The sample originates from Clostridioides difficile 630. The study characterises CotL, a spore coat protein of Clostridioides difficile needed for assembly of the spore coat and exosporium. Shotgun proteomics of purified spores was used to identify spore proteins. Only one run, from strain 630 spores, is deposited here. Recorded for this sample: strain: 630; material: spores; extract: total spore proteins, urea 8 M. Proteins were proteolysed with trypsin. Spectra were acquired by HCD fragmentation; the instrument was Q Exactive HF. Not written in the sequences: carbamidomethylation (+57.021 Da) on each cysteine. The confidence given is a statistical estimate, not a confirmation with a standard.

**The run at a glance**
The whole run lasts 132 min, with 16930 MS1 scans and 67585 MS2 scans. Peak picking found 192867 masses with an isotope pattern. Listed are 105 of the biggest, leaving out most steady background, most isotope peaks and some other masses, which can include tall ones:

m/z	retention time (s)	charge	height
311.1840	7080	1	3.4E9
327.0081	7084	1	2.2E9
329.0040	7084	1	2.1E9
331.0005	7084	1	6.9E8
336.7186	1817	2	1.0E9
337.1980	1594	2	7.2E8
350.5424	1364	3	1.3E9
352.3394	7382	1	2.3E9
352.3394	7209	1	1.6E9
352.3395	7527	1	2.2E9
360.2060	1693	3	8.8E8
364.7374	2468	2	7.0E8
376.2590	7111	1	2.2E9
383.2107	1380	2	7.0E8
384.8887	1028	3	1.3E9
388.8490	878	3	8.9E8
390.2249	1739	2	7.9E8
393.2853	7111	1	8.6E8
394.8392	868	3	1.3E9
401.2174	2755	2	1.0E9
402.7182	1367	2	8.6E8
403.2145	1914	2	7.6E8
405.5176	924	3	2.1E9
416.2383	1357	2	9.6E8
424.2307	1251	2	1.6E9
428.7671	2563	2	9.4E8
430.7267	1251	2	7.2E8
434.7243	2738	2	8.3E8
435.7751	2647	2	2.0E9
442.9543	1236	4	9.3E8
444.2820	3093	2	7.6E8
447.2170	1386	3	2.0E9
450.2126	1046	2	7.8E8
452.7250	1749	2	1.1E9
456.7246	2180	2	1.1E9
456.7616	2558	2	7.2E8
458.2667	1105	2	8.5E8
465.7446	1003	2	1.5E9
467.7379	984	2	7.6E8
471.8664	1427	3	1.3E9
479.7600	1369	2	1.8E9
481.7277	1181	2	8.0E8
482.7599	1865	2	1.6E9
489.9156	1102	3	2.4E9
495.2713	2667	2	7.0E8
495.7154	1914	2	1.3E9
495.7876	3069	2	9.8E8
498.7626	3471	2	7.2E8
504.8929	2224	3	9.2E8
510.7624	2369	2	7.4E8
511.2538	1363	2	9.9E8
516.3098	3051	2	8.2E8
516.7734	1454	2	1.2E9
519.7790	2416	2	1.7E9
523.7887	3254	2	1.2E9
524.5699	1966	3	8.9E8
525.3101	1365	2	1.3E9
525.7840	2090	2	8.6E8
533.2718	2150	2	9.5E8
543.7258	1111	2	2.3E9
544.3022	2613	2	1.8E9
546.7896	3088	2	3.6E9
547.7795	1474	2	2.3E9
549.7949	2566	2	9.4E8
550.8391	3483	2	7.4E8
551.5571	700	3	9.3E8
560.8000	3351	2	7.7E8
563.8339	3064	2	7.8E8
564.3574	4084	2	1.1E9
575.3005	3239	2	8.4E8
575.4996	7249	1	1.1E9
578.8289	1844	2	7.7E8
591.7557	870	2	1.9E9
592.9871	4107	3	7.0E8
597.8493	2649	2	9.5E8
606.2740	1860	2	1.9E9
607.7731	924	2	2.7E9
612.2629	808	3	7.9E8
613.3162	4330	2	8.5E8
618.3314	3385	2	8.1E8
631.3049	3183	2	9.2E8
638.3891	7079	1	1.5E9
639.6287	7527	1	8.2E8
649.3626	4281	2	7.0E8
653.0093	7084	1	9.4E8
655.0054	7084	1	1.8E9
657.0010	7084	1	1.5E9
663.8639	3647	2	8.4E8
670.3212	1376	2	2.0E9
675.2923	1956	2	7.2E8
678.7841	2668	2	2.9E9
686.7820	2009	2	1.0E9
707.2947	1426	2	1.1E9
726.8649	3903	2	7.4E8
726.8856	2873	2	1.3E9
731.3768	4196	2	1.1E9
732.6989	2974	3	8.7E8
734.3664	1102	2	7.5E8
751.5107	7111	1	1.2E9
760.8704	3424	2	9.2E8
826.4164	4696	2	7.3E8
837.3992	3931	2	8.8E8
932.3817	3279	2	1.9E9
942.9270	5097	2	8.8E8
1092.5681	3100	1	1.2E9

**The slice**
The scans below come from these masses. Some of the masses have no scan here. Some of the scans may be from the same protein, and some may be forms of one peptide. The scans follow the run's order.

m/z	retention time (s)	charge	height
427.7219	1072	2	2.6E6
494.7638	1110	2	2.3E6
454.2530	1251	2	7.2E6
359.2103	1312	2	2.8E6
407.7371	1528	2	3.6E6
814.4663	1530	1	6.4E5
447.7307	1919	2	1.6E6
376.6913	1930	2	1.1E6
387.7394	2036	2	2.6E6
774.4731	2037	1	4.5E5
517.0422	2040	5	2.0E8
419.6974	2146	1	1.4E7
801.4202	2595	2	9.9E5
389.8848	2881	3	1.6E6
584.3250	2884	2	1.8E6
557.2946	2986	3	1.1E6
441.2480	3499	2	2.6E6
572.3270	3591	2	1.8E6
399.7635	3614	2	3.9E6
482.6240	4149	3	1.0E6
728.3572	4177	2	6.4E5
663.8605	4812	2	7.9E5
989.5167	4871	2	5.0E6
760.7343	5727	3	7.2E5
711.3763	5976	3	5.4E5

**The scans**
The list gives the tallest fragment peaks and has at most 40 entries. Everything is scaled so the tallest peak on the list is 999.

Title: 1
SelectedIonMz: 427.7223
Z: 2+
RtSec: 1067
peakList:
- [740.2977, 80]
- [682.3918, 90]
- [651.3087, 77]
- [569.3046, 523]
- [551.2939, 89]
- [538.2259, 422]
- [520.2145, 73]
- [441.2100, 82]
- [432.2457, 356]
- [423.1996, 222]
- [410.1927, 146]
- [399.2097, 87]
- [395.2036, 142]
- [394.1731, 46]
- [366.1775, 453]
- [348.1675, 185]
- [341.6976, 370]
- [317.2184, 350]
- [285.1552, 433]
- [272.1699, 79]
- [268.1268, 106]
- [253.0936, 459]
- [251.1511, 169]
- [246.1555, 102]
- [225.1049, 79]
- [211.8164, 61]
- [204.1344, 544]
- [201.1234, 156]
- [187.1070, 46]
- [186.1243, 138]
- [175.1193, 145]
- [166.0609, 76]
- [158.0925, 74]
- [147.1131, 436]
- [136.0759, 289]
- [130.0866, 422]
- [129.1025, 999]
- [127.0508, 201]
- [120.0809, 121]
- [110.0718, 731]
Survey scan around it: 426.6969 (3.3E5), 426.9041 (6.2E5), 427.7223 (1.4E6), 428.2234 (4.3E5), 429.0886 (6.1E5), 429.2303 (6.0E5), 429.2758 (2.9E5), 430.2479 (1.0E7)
Possible peptides:
1. GDIHDIGK: 99%
Labelled peaks: 147.1131 = y1, 204.1344 = y2, 317.2184 = y3, 432.2457 = y4, 569.3046 = y5, 285.1552 = y5^2, 682.3918 = y6, 341.6976 = y6^2, 399.2097 = y7^2, 423.1996 = b4, 538.2259 = b5, 651.3087 = b6, 129.1025 = y1-18, 130.0866 = y1-17, 186.1243 = y2-18, 187.1070 = y2-17, 551.2939 = y5-18, 268.1268 = b3-18, 520.2145 = b5-18, 395.2036 = a4, 251.1511 = int IH, 253.0936 = int HD, 366.1775 = int DIH, 110.0718 = immonium H

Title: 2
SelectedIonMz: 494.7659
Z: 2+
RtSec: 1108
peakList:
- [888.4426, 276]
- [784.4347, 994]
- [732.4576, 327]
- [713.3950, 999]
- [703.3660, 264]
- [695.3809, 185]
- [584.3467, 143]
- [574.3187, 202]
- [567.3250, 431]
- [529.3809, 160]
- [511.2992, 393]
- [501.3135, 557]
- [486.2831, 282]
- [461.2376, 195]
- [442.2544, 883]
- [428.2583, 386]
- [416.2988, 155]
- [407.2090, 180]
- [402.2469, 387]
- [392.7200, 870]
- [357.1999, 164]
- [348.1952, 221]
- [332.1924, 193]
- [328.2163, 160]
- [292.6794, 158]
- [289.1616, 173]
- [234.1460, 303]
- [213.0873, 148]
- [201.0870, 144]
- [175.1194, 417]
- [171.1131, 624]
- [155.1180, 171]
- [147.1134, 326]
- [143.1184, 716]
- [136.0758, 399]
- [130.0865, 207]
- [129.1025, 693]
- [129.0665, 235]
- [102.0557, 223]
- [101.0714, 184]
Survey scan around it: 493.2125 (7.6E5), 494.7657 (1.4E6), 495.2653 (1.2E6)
Possible peptides:
1. VGQEIENAK as its M+1 isotope: 50%
2. LTAEIENAK: 40%
The fragments do not clearly separate these candidates.
Labelled peaks for the leading candidate: 147.1134 = y1, 332.1924 = y3, 461.2376 = y4, 574.3187 = y5, 703.3660 = y6, 888.4426 = y8, 130.0865 = y1-17, 407.2090 = y7-18^2, 129.1025 = a2, 101.0714 = immonium Q, 102.0557 = immonium E

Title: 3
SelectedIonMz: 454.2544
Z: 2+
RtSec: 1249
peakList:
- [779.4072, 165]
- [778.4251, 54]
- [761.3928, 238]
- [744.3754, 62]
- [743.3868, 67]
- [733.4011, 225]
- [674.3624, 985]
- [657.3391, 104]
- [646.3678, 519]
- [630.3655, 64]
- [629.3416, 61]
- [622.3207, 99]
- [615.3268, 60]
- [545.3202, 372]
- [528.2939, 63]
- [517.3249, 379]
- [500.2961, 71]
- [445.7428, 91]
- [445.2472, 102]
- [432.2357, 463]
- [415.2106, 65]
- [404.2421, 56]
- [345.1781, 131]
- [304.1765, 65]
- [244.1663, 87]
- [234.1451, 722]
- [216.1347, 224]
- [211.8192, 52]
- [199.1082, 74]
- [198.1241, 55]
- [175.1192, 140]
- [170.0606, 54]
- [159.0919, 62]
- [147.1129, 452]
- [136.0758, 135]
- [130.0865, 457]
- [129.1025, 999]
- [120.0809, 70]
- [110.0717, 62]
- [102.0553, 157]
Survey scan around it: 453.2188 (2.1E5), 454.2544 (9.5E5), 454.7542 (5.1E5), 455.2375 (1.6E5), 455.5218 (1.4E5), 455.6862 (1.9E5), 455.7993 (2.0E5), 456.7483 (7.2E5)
Possible peptides:
1. RFQIESK: 99%
Labelled peaks: 147.1129 = y1, 234.1451 = y2, 304.1765 = b2, 432.2357 = b3, 545.3202 = b4, 674.3624 = b5, 761.3928 = b6, 129.1025 = y1-18, 130.0865 = y1-17, 216.1347 = y2-18, 345.1781 = y3-18, 415.2106 = b3-17, 528.2939 = b4-17, 657.3391 = b5-17, 743.3868 = b6-18, 744.3754 = b6-17, 404.2421 = a3, 517.3249 = a4, 646.3678 = a5, 733.4011 = a6, 445.2472 = prec-18^2, 445.7428 = prec-17^2, 102.0553 = immonium E, 120.0809 = immonium F

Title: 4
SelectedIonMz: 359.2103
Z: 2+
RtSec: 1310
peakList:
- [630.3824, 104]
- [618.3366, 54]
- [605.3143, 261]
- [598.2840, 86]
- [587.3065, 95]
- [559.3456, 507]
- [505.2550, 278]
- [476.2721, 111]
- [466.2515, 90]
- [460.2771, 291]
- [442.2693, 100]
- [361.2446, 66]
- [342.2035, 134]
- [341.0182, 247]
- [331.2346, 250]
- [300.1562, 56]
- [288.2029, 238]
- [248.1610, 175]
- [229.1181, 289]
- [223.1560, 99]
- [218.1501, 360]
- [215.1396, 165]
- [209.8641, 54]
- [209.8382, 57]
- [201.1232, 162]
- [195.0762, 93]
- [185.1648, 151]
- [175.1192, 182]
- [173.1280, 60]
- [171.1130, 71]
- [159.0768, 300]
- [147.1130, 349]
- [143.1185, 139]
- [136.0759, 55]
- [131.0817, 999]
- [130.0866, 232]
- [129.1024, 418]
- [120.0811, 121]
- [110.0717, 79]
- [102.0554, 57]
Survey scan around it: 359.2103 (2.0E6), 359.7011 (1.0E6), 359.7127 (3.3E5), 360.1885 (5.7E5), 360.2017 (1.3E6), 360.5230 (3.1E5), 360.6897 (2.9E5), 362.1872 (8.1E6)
Possible peptides:
1. SAVEIAK: 99%
Labelled peaks: 147.1130 = y1, 218.1501 = y2, 331.2346 = y3, 460.2771 = y4, 559.3456 = y5, 630.3824 = y6, 159.0768 = b2, 129.1024 = y1-18, 130.0866 = y1-17, 201.1232 = y2-17, 442.2693 = y4-18, 131.0817 = a2, 143.1185 = int AV-28, 171.1130 = int AV, 229.1181 = int VE, 300.1562 = int AVE, 342.2035 = int VEI, 102.0554 = immonium E

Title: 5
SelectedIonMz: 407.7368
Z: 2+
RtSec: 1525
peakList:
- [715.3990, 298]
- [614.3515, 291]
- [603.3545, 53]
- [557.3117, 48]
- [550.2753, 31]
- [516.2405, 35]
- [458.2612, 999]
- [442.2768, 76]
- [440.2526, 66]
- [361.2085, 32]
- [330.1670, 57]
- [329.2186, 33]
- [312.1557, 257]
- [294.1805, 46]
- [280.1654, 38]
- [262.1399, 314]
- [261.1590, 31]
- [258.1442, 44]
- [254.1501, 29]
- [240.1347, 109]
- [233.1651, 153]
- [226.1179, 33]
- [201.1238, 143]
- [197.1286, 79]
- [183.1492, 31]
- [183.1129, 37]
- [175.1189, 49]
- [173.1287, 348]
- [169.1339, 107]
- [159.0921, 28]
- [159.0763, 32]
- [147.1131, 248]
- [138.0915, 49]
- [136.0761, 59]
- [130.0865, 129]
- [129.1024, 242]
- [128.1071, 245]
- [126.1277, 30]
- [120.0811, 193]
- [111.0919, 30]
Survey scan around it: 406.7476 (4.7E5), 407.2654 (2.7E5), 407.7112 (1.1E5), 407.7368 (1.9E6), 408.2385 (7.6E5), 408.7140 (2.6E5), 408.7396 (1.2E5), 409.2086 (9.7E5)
Possible peptides:
1. VTGVPVDK: 99%
Labelled peaks: 147.1131 = y1, 262.1399 = y2, 361.2085 = y3, 458.2612 = y4, 614.3515 = y6, 715.3990 = y7, 201.1238 = b2, 258.1442 = b3, 129.1024 = y1-18, 130.0865 = y1-17, 440.2526 = y4-18, 183.1129 = b2-18, 240.1347 = b3-18, 173.1287 = a2, 159.0763 = int TG, 169.1339 = int VP-28, 197.1286 = int VP, 254.1501 = int GVP, 312.1557 = int PVD

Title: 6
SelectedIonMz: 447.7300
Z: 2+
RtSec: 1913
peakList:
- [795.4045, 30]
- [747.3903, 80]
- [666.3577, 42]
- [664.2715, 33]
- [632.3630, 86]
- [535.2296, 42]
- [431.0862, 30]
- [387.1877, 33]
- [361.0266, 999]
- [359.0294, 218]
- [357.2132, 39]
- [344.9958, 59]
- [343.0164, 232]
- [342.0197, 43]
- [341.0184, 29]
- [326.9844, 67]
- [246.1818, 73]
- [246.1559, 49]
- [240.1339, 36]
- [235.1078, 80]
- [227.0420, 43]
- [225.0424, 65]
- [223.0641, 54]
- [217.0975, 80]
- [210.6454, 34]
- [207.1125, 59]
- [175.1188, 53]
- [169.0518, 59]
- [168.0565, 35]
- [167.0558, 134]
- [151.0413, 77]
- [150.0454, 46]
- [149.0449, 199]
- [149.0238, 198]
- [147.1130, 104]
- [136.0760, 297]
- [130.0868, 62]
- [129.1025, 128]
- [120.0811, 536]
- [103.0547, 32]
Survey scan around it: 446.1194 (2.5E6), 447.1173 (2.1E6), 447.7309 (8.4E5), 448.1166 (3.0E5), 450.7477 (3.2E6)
Possible peptides: unassigned

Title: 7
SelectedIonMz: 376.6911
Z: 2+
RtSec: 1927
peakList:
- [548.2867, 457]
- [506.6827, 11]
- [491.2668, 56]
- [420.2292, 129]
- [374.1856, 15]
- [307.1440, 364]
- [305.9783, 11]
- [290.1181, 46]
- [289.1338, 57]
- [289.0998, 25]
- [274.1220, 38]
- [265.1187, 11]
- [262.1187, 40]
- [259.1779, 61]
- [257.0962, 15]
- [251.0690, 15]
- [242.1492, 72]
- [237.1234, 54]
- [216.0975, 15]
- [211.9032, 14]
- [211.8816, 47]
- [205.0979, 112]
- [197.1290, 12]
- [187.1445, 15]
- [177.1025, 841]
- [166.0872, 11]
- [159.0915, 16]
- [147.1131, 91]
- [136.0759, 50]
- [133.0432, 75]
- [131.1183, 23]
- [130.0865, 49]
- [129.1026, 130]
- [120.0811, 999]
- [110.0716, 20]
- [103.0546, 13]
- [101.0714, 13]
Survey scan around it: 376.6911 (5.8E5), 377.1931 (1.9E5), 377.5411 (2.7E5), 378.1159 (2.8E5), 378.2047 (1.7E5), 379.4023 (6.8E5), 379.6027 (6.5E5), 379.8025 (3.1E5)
Possible peptides:
1. GFGALCK: 99%
Labelled peaks: 147.1131 = y1, 307.1440 = y2, 420.2292 = y3, 491.2668 = y4, 548.2867 = y5, 205.0979 = b2, 262.1187 = b3, 129.1026 = y1-18, 130.0865 = y1-17, 289.1338 = y2-18, 290.1181 = y2-17, 177.1025 = a2, 242.1492 = int GAL, 274.1220 = int LC, 120.0811 = immonium F, 133.0432 = immonium C(cam)

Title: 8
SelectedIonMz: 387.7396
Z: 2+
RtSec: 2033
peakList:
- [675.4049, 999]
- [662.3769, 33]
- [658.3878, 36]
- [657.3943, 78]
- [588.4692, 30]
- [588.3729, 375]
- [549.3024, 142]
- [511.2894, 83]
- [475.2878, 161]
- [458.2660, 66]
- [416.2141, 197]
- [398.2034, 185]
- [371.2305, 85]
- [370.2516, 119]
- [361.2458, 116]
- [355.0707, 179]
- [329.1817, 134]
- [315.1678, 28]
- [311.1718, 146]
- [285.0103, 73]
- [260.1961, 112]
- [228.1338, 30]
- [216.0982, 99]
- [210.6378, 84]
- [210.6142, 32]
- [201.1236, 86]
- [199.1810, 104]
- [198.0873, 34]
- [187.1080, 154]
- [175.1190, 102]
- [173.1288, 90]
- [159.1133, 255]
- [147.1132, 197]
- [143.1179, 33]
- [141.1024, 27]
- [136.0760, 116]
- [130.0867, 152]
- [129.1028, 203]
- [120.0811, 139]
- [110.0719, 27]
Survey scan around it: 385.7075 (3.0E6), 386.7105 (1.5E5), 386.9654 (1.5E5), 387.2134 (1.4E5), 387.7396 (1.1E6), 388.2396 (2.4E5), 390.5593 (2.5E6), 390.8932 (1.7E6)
Possible peptides:
1. VSLNTIK: 99%
Labelled peaks: 147.1132 = y1, 260.1961 = y2, 361.2458 = y3, 475.2878 = y4, 588.3729 = y5, 675.4049 = y6, 187.1080 = b2, 129.1028 = y1-18, 130.0867 = y1-17, 458.2660 = y4-17, 657.3943 = y6-18, 159.1133 = a2, 173.1288 = int SL-28, 198.0873 = int NT-18, 201.1236 = int SL, 216.0982 = int NT, 228.1338 = int LN, 311.1718 = int LNT-18, 315.1678 = int SLN, 329.1817 = int LNT, 416.2141 = int SLNT

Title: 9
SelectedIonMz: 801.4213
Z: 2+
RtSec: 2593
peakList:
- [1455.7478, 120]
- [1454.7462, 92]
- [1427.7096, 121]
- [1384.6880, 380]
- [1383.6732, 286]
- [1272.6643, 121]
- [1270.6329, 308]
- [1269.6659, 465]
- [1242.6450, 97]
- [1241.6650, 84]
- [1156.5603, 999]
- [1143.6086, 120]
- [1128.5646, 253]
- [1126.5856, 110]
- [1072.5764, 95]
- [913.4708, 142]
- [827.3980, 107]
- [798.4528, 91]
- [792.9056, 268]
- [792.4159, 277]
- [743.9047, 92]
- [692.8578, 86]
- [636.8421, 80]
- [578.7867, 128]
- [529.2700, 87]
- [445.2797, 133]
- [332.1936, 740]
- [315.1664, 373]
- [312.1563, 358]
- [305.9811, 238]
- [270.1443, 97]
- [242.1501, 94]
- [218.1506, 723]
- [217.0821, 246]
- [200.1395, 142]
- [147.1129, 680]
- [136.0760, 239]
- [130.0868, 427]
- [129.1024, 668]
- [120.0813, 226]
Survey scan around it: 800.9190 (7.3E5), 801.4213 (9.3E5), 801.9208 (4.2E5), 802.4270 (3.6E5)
Possible peptides:
1. DTIQALRDNEINAK as its M+1 isotope: 99%
Labelled peaks: 147.1129 = y1, 218.1506 = y2, 332.1936 = y3, 445.2797 = y4, 1072.5764 = y9, 1143.6086 = y10, 217.0821 = b2, 529.2700 = b5, 798.4528 = b7, 913.4708 = b8, 1156.5603 = b10, 578.7867 = b10^2, 1269.6659 = b11, 1383.6732 = b12, 1454.7462 = b13, 129.1024 = y1-18, 130.0868 = y1-17, 200.1395 = y2-18, 315.1664 = y3-17, 1126.5856 = y10-17, 312.1563 = b3-18, 1128.5646 = a10, 792.4159 = prec-17^2, 242.1501 = int IQ, 1384.6880 = b12 M+1, 1455.7478 = b13 M+1

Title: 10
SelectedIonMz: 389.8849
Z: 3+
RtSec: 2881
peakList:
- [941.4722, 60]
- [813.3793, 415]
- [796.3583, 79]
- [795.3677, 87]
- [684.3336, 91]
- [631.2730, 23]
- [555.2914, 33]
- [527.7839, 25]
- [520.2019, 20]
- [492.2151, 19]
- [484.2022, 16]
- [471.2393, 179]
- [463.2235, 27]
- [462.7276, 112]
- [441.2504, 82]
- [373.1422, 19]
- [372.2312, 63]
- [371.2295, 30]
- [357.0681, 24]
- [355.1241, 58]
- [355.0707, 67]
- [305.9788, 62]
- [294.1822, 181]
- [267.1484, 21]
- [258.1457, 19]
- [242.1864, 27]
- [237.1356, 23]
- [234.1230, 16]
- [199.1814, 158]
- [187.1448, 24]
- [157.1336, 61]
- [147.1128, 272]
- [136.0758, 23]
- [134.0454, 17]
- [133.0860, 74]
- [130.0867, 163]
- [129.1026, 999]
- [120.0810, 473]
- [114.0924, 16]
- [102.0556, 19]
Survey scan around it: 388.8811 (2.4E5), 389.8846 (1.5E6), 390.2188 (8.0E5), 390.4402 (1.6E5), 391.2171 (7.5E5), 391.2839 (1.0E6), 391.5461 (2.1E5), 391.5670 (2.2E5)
Possible peptides:
1. LLKEENFFK: 99%
Labelled peaks: 147.1128 = y1, 294.1822 = y2, 441.2504 = y3, 555.2914 = y4, 684.3336 = y5, 813.3793 = y6, 941.4722 = y7, 471.2393 = y7^2, 527.7839 = y8^2, 129.1026 = y1-18, 130.0867 = y1-17, 795.3677 = y6-18, 796.3583 = y6-17, 462.7276 = y7-17^2, 199.1814 = a2, 242.1864 = int LK, 258.1457 = int KE, 371.2295 = int LKE, 520.2019 = int EENF, 102.0556 = immonium E, 120.0810 = immonium F

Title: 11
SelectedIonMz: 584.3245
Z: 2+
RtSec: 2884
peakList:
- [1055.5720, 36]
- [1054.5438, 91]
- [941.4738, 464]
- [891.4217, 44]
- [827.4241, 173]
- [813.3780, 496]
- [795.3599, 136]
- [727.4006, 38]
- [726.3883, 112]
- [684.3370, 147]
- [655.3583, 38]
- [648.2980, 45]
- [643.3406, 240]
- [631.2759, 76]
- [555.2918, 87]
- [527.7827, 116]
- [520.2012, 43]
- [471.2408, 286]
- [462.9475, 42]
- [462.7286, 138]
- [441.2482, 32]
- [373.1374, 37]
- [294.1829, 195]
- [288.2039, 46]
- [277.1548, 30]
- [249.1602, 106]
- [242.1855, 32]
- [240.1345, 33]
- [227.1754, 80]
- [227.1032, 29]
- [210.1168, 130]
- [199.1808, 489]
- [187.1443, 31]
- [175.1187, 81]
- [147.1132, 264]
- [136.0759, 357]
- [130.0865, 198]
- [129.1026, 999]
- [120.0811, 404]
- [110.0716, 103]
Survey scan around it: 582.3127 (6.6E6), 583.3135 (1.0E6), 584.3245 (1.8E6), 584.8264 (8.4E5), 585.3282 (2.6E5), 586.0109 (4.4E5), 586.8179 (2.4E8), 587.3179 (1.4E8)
Same neutral mass as scan 10, in a different charge state and at about the same time. The peaks in common include scan 10's y2, y3, y4, y5, y6, y7, y7^2 and y8^2.
Possible peptides:
1. LLKEENFFK: 99%
Labelled peaks: 147.1132 = y1, 294.1829 = y2, 441.2482 = y3, 555.2918 = y4, 684.3370 = y5, 813.3780 = y6, 941.4738 = y7, 471.2408 = y7^2, 527.7827 = y8^2, 227.1754 = b2, 727.4006 = b6, 129.1026 = y1-18, 130.0865 = y1-17, 277.1548 = y2-17, 795.3599 = y6-18, 462.7286 = y7-17^2, 199.1808 = a2, 242.1855 = int LK, 373.1374 = int EEN, 520.2012 = int EENF, 120.0811 = immonium F

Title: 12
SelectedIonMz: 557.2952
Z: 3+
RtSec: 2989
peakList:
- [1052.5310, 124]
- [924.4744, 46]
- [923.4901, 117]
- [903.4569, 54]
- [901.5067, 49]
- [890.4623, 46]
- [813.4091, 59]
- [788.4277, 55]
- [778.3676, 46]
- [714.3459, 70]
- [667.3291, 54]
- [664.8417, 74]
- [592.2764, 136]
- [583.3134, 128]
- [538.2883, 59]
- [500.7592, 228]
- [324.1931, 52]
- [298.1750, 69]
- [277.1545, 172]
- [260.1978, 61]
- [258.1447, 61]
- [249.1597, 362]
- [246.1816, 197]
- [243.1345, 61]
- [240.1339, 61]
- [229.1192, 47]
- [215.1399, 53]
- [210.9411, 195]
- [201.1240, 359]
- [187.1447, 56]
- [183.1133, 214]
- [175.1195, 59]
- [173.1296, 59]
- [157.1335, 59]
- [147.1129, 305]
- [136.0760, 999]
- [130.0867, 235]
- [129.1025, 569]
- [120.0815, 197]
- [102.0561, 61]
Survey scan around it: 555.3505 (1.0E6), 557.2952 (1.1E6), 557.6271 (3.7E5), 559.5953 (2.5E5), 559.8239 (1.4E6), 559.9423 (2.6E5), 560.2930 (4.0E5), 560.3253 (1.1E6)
Possible peptides:
1. EVLYIEKQEYEVK: 99%
Labelled peaks: 147.1129 = y1, 246.1816 = y2, 538.2883 = y4, 667.3291 = y5, 923.4901 = y7, 1052.5310 = y8, 583.3134 = y9^2, 664.8417 = y10^2, 229.1192 = b2, 129.1025 = y1-18, 130.0867 = y1-17, 778.3676 = y6-17, 324.1931 = b3-18, 102.0561 = a1, 201.1240 = a2, 215.1399 = int IE-28, 240.1339 = int EK-18, 243.1345 = int IE, 249.1597 = int LY-28, 258.1447 = int EK, 277.1545 = int LY, 136.0760 = immonium Y

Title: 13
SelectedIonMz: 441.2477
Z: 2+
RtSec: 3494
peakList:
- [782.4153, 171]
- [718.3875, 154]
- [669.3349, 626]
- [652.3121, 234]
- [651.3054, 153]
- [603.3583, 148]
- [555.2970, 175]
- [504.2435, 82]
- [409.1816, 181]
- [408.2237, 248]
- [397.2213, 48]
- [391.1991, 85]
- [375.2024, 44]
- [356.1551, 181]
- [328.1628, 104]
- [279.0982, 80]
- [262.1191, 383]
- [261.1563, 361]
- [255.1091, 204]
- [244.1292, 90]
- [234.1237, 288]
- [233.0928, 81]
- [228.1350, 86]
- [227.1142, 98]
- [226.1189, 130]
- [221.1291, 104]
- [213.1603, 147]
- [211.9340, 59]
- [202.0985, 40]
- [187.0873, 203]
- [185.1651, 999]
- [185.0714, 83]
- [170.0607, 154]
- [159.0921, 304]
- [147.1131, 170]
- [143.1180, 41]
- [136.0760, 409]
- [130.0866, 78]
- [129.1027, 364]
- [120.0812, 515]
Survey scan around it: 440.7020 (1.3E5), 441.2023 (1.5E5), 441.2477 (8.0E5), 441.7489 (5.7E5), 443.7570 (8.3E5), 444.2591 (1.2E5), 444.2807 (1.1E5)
Possible peptides:
1. VINFFNK: 99%
Labelled peaks: 147.1131 = y1, 261.1563 = y2, 408.2237 = y3, 555.2970 = y4, 669.3349 = y5, 782.4153 = y6, 213.1603 = b2, 129.1027 = y1-18, 130.0866 = y1-17, 244.1292 = y2-17, 391.1991 = y3-17, 652.3121 = y5-17, 185.1651 = a2, 228.1350 = int IN, 234.1237 = int NF-28, 262.1191 = int NF, 375.2024 = int INF, 120.0812 = immonium F

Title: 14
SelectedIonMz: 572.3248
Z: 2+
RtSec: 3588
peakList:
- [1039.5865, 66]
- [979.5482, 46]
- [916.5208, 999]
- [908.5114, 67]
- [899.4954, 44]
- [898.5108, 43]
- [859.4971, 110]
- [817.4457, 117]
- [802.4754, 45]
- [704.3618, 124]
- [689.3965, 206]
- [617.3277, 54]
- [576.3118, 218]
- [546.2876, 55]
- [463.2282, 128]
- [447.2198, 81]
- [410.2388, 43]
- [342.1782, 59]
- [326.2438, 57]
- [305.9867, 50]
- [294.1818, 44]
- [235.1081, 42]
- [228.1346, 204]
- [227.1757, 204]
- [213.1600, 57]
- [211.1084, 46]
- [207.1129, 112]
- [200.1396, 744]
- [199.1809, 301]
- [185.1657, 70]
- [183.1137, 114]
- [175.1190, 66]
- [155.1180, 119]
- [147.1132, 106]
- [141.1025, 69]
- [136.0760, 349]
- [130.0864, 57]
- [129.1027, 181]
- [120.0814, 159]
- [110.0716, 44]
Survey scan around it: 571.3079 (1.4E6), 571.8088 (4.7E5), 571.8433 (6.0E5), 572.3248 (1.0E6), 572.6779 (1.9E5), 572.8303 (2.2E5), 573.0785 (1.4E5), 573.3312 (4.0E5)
Possible peptides:
1. NIGGLILSSNR: 99%
Labelled peaks: 175.1190 = y1, 463.2282 = y4, 576.3118 = y5, 689.3965 = y6, 802.4754 = y7, 859.4971 = y8, 916.5208 = y9, 228.1346 = b2, 342.1782 = b4, 898.5108 = y9-18, 899.4954 = y9-17, 211.1084 = b2-17, 200.1396 = a2
Likely also present: IIVLSAVGQDK (2+), giving 147.1132 = y1, 227.1757 = b2, 326.2438 = b3, 447.2198 = y4, 546.2876 = y5, 617.3277 = y6, 704.3618 = y7, 817.4457 = y8

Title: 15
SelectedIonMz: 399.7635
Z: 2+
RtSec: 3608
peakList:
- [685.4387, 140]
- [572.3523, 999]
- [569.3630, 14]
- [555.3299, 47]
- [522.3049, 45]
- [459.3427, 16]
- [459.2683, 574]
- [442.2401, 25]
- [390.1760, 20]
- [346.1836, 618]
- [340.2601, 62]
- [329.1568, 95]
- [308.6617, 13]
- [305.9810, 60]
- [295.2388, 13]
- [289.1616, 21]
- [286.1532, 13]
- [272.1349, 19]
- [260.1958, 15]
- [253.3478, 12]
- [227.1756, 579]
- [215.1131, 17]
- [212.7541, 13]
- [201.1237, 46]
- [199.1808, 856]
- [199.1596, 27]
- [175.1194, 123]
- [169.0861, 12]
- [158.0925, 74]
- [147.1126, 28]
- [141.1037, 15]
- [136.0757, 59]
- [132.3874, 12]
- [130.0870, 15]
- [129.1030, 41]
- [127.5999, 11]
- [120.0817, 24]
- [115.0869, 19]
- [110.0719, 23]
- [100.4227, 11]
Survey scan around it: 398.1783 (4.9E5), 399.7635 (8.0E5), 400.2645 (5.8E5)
Possible peptides:
1. LLLLGGGR: 99%
Labelled peaks: 175.1194 = y1, 289.1616 = y3, 346.1836 = y4, 459.2683 = y5, 572.3523 = y6, 685.4387 = y7, 227.1756 = b2, 340.2601 = b3, 158.0925 = y1-17, 215.1131 = y2-17, 272.1349 = y3-17, 329.1568 = y4-17, 442.2401 = y5-17, 555.3299 = y6-17, 199.1808 = a2

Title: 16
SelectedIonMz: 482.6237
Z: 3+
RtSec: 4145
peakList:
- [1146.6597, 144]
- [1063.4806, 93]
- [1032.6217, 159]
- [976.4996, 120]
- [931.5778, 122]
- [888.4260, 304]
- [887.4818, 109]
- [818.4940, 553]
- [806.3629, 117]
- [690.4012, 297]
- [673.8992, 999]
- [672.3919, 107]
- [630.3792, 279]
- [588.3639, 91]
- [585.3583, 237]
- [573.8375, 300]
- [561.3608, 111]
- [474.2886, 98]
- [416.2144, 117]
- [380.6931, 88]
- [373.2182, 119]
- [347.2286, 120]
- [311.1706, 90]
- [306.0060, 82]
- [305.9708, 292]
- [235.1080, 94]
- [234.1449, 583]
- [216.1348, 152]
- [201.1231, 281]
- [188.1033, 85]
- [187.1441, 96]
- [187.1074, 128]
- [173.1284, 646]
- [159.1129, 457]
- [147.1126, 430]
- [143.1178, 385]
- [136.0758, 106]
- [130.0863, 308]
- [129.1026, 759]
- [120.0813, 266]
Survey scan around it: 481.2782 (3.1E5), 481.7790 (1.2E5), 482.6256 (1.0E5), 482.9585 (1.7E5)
Against scan 8, this peptide measures about 671.38 Da heavier. Shared peaks include that scan's b2 and y1. Shifted by that mass: that scan's y2 to 931.5778 (y8 here), y3 to 1032.6217 (y9 here), y4 to 1146.6597 (y10 here).
Possible peptides:
1. VSLNTIKETLLSK: 99%
Labelled peaks: 147.1126 = y1, 234.1449 = y2, 347.2286 = y3, 561.3608 = y5, 690.4012 = y6, 818.4940 = y7, 931.5778 = y8, 1032.6217 = y9, 1146.6597 = y10, 573.8375 = y10^2, 630.3792 = y11^2, 673.8992 = y12^2, 187.1074 = b2, 129.1026 = y1-18, 130.0863 = y1-17, 216.1348 = y2-18, 672.3919 = y6-18, 159.1129 = a2, 173.1284 = int SL-28, 201.1231 = int SL, 416.2144 = int SLNT

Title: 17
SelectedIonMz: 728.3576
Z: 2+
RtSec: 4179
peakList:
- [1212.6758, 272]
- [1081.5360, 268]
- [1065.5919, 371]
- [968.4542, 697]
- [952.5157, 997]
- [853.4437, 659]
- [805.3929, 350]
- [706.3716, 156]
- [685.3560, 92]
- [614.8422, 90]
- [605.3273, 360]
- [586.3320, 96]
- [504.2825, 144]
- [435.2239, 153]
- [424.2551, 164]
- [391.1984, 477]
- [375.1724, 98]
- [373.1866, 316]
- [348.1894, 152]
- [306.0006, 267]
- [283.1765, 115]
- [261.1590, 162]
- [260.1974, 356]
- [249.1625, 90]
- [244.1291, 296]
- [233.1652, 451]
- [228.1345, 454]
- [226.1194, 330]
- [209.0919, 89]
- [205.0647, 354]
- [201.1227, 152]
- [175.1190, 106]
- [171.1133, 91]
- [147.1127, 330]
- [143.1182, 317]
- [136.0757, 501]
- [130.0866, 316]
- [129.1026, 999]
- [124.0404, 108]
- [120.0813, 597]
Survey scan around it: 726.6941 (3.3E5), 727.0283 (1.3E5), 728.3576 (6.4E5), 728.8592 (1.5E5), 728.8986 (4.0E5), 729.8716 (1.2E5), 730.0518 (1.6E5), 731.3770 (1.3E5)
Possible peptides:
1. GLGM(+15.99)IYSDDLDLK: 99%
Labelled peaks: 147.1127 = y1, 260.1974 = y2, 805.3929 = y7, 968.4542 = y8, 1081.5360 = y9, 171.1133 = b2, 228.1345 = b3, 375.1724 = b4, 129.1026 = y1-18, 130.0866 = y1-17, 424.2551 = b5-64, 143.1182 = a2, 136.0757 = immonium Y

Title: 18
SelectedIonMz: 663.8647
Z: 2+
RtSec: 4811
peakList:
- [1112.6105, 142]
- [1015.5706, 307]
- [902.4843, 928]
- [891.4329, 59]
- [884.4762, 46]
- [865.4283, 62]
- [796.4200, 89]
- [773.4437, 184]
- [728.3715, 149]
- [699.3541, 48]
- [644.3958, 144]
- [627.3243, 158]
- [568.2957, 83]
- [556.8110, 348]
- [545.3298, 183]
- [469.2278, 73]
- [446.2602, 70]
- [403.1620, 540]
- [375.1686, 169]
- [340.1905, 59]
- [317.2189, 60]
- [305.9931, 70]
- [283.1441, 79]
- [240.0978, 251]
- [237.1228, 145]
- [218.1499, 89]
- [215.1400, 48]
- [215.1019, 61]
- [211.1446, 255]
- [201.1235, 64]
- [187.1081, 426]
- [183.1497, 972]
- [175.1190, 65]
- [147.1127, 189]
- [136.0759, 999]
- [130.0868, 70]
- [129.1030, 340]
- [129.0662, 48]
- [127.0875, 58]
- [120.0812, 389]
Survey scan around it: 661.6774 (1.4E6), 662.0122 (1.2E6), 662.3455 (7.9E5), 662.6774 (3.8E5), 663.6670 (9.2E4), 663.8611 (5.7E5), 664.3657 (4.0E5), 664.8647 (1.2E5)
Possible peptides:
1. DVPIEEVVEVAK: 90%
Labelled peaks: 147.1127 = y1, 218.1499 = y2, 317.2189 = y3, 446.2602 = y4, 545.3298 = y5, 644.3958 = y6, 773.4437 = y7, 902.4843 = y8, 1015.5706 = y9, 1112.6105 = y10, 556.8110 = y10^2, 215.1019 = b2, 129.1030 = y1-18, 130.0868 = y1-17, 201.1235 = y2-17, 884.4762 = y8-18, 187.1081 = a2, 469.2278 = int PIEE, 568.2957 = int PIEEV

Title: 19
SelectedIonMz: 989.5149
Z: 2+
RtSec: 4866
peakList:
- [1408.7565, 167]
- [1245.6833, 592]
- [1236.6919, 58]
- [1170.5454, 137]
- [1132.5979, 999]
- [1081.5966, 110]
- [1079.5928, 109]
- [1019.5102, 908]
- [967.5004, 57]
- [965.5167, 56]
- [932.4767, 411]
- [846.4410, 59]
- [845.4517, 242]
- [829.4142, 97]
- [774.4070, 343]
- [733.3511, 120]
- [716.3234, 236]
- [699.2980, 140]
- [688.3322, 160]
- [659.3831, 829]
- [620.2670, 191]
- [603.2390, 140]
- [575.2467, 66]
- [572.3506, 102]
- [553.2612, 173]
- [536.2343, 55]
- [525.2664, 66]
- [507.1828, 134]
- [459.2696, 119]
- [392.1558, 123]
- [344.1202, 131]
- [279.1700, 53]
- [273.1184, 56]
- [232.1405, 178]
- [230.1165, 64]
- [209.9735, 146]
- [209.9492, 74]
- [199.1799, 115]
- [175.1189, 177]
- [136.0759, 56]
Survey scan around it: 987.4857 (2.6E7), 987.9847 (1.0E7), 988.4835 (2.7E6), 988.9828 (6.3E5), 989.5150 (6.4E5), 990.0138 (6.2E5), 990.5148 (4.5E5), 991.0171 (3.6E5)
Possible peptides:
1. YGNGRGTIISLKDSFHGR: 70%
2. none of these: 30%
Labelled peaks: 175.1189 = y1, 232.1405 = y2, 392.1558 = b4, 932.4767 = b9, 1019.5102 = b10, 1132.5979 = b11, 136.0759 = immonium Y

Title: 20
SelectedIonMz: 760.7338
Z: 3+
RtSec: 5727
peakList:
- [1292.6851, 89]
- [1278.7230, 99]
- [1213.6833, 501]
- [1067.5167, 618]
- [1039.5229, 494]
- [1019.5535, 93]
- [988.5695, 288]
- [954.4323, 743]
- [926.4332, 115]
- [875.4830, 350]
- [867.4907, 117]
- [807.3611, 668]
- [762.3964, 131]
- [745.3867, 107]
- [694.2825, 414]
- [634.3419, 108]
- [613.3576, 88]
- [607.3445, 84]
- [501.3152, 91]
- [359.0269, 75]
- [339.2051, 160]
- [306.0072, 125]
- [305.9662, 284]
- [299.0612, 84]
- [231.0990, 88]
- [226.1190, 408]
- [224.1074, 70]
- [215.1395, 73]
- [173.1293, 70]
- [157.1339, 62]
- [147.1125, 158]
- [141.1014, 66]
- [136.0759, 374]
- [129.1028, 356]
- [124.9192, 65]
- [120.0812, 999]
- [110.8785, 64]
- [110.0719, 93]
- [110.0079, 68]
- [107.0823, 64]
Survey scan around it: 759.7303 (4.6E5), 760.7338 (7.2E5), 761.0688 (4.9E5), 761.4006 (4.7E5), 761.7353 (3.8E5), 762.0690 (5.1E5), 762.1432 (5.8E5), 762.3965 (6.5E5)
Possible peptides:
1. RYDSGDIFLPQLIQSAETVK: 90%
Labelled peaks: 147.1125 = y1, 634.3419 = y6, 762.3964 = y7, 875.4830 = y8, 988.5695 = y9, 1213.6833 = y11, 607.3445 = y11^2, 694.2825 = b6, 807.3611 = b7, 954.4323 = b8, 1067.5167 = b9, 129.1028 = y1-18, 926.4332 = a8, 1039.5229 = a9, 226.1190 = int PQ, 231.0990 = int ET, 339.2051 = int LPQ, 120.0812 = immonium F, 136.0759 = immonium Y

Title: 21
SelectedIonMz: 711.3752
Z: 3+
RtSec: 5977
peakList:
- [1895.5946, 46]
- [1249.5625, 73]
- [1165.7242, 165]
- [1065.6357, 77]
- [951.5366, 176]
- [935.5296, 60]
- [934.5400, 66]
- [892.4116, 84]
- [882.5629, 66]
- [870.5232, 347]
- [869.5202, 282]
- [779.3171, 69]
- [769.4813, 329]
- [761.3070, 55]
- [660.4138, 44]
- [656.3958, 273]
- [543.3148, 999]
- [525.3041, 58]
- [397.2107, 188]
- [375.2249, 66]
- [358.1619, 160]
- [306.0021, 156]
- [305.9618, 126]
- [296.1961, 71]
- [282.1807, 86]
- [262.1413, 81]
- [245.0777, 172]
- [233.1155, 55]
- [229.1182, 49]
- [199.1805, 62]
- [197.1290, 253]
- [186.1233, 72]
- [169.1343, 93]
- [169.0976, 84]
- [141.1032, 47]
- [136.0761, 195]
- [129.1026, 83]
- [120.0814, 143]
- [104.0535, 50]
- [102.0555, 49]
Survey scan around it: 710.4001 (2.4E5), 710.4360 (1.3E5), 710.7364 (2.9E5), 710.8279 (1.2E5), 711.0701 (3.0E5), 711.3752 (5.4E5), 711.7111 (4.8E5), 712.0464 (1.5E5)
Possible peptides:
1. EKDENYILDEILIPALDK as its M+1 isotope: 90%
Labelled peaks: 262.1413 = y2, 375.2249 = y3, 543.3148 = y5, 656.3958 = y6, 769.4813 = y7, 882.5629 = y8, 779.3171 = b6, 892.4116 = b7, 1249.5625 = b10, 129.1026 = y1-18, 525.3041 = y5-18, 761.3070 = b6-18, 102.0555 = a1, 141.1032 = int PA-28, 169.0976 = int PA, 229.1182 = int LD, 245.0777 = int DE, 282.1807 = int IPA, 358.1619 = int LDE, 397.2107 = int PALD, 136.0761 = immonium Y

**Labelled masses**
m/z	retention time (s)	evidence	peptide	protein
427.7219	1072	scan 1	GDIHDIGK	Methionine synthase (Q181J6)
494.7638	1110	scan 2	VGQEIENAK as its M+1 isotope (uncertain)	Cell wall biosynthesis protein (Q18BK9), if the peptide is right
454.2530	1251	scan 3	RFQIESK	Cell wall biosynthesis protein (Q18BK9)
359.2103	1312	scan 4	SAVEIAK	Methionine synthase (Q181J6)
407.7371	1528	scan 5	VTGVPVDK	Cell wall biosynthesis protein (Q18BK9)
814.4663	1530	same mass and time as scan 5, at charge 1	VTGVPVDK	Cell wall biosynthesis protein (Q18BK9)
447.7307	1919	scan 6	unassigned	-
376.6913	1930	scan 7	GFGALCK	Glycosyl transferase, family 2 (Q183L3)
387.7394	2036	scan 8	VSLNTIK	Methionine synthase (Q181J6)
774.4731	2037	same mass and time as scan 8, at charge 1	VSLNTIK	Methionine synthase (Q181J6)
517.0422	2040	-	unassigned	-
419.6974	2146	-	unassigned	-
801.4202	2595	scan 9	DTIQALRDNEINAK as its M+1 isotope	Methionine synthase (Q181J6)
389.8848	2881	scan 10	LLKEENFFK	LytTR family transcriptional regulator (A0A9P3YQ19)
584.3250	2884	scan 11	LLKEENFFK	LytTR family transcriptional regulator (A0A9P3YQ19)
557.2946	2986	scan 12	EVLYIEKQEYEVK	LytTR family transcriptional regulator (A0A9P3YQ19)
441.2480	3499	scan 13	VINFFNK	Glycosyl transferase, family 2 (Q183L3)
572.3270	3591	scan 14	NIGGLILSSNR	Glycosyl transferase, family 2 (Q183L3)
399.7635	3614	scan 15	LLLLGGGR	Cell wall biosynthesis protein (Q18BK9)
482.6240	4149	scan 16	VSLNTIKETLLSK	Methionine synthase (Q181J6)
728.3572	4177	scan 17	GLGM(+15.99)IYSDDLDLK	Cell wall biosynthesis protein (Q18BK9)
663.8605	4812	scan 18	DVPIEEVVEVAK	Methionine synthase (Q181J6)
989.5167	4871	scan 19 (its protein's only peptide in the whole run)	YGNGRGTIISLKDSFHGR (uncertain)	argM, if the peptide is right (rests on one peptide)
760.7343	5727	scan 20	RYDSGDIFLPQLIQSAETVK	Methionine synthase (Q181J6)
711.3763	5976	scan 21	EKDENYILDEILIPALDK as its M+1 isotope	Methionine synthase (Q181J6)

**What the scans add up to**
- Scans 1, 4, 8, 9, 16, 18, 20 and 21: 8 peptides of Methionine synthase (CD630_35960, Q181J6). These scans cover residues 614-631, 635-667, 684-691, 711-722, 744-757 and 784-790 of its 793 residues.
- Scans 3, 5, 15 and 17: 4 peptides of Cell wall biosynthesis protein (CD630_13440, Q18BK9). These scans cover residues 176-190, 199-206 and 314-326 of its 373 residues. Scan 2 may belong here too.
- Scans 7, 13 and 14: 3 peptides of Glycosyl transferase, family 2 (CD630_27760, Q183L3). These scans cover residues 100-106, 222-228 and 250-260 of its 279 residues.
- Scans 10, 11 and 12: 2 peptides of LytTR family transcriptional regulator (KRQ00_001311, A0A9P3YQ19). These scans cover residues 22-34 and 54-62 of its 113 residues.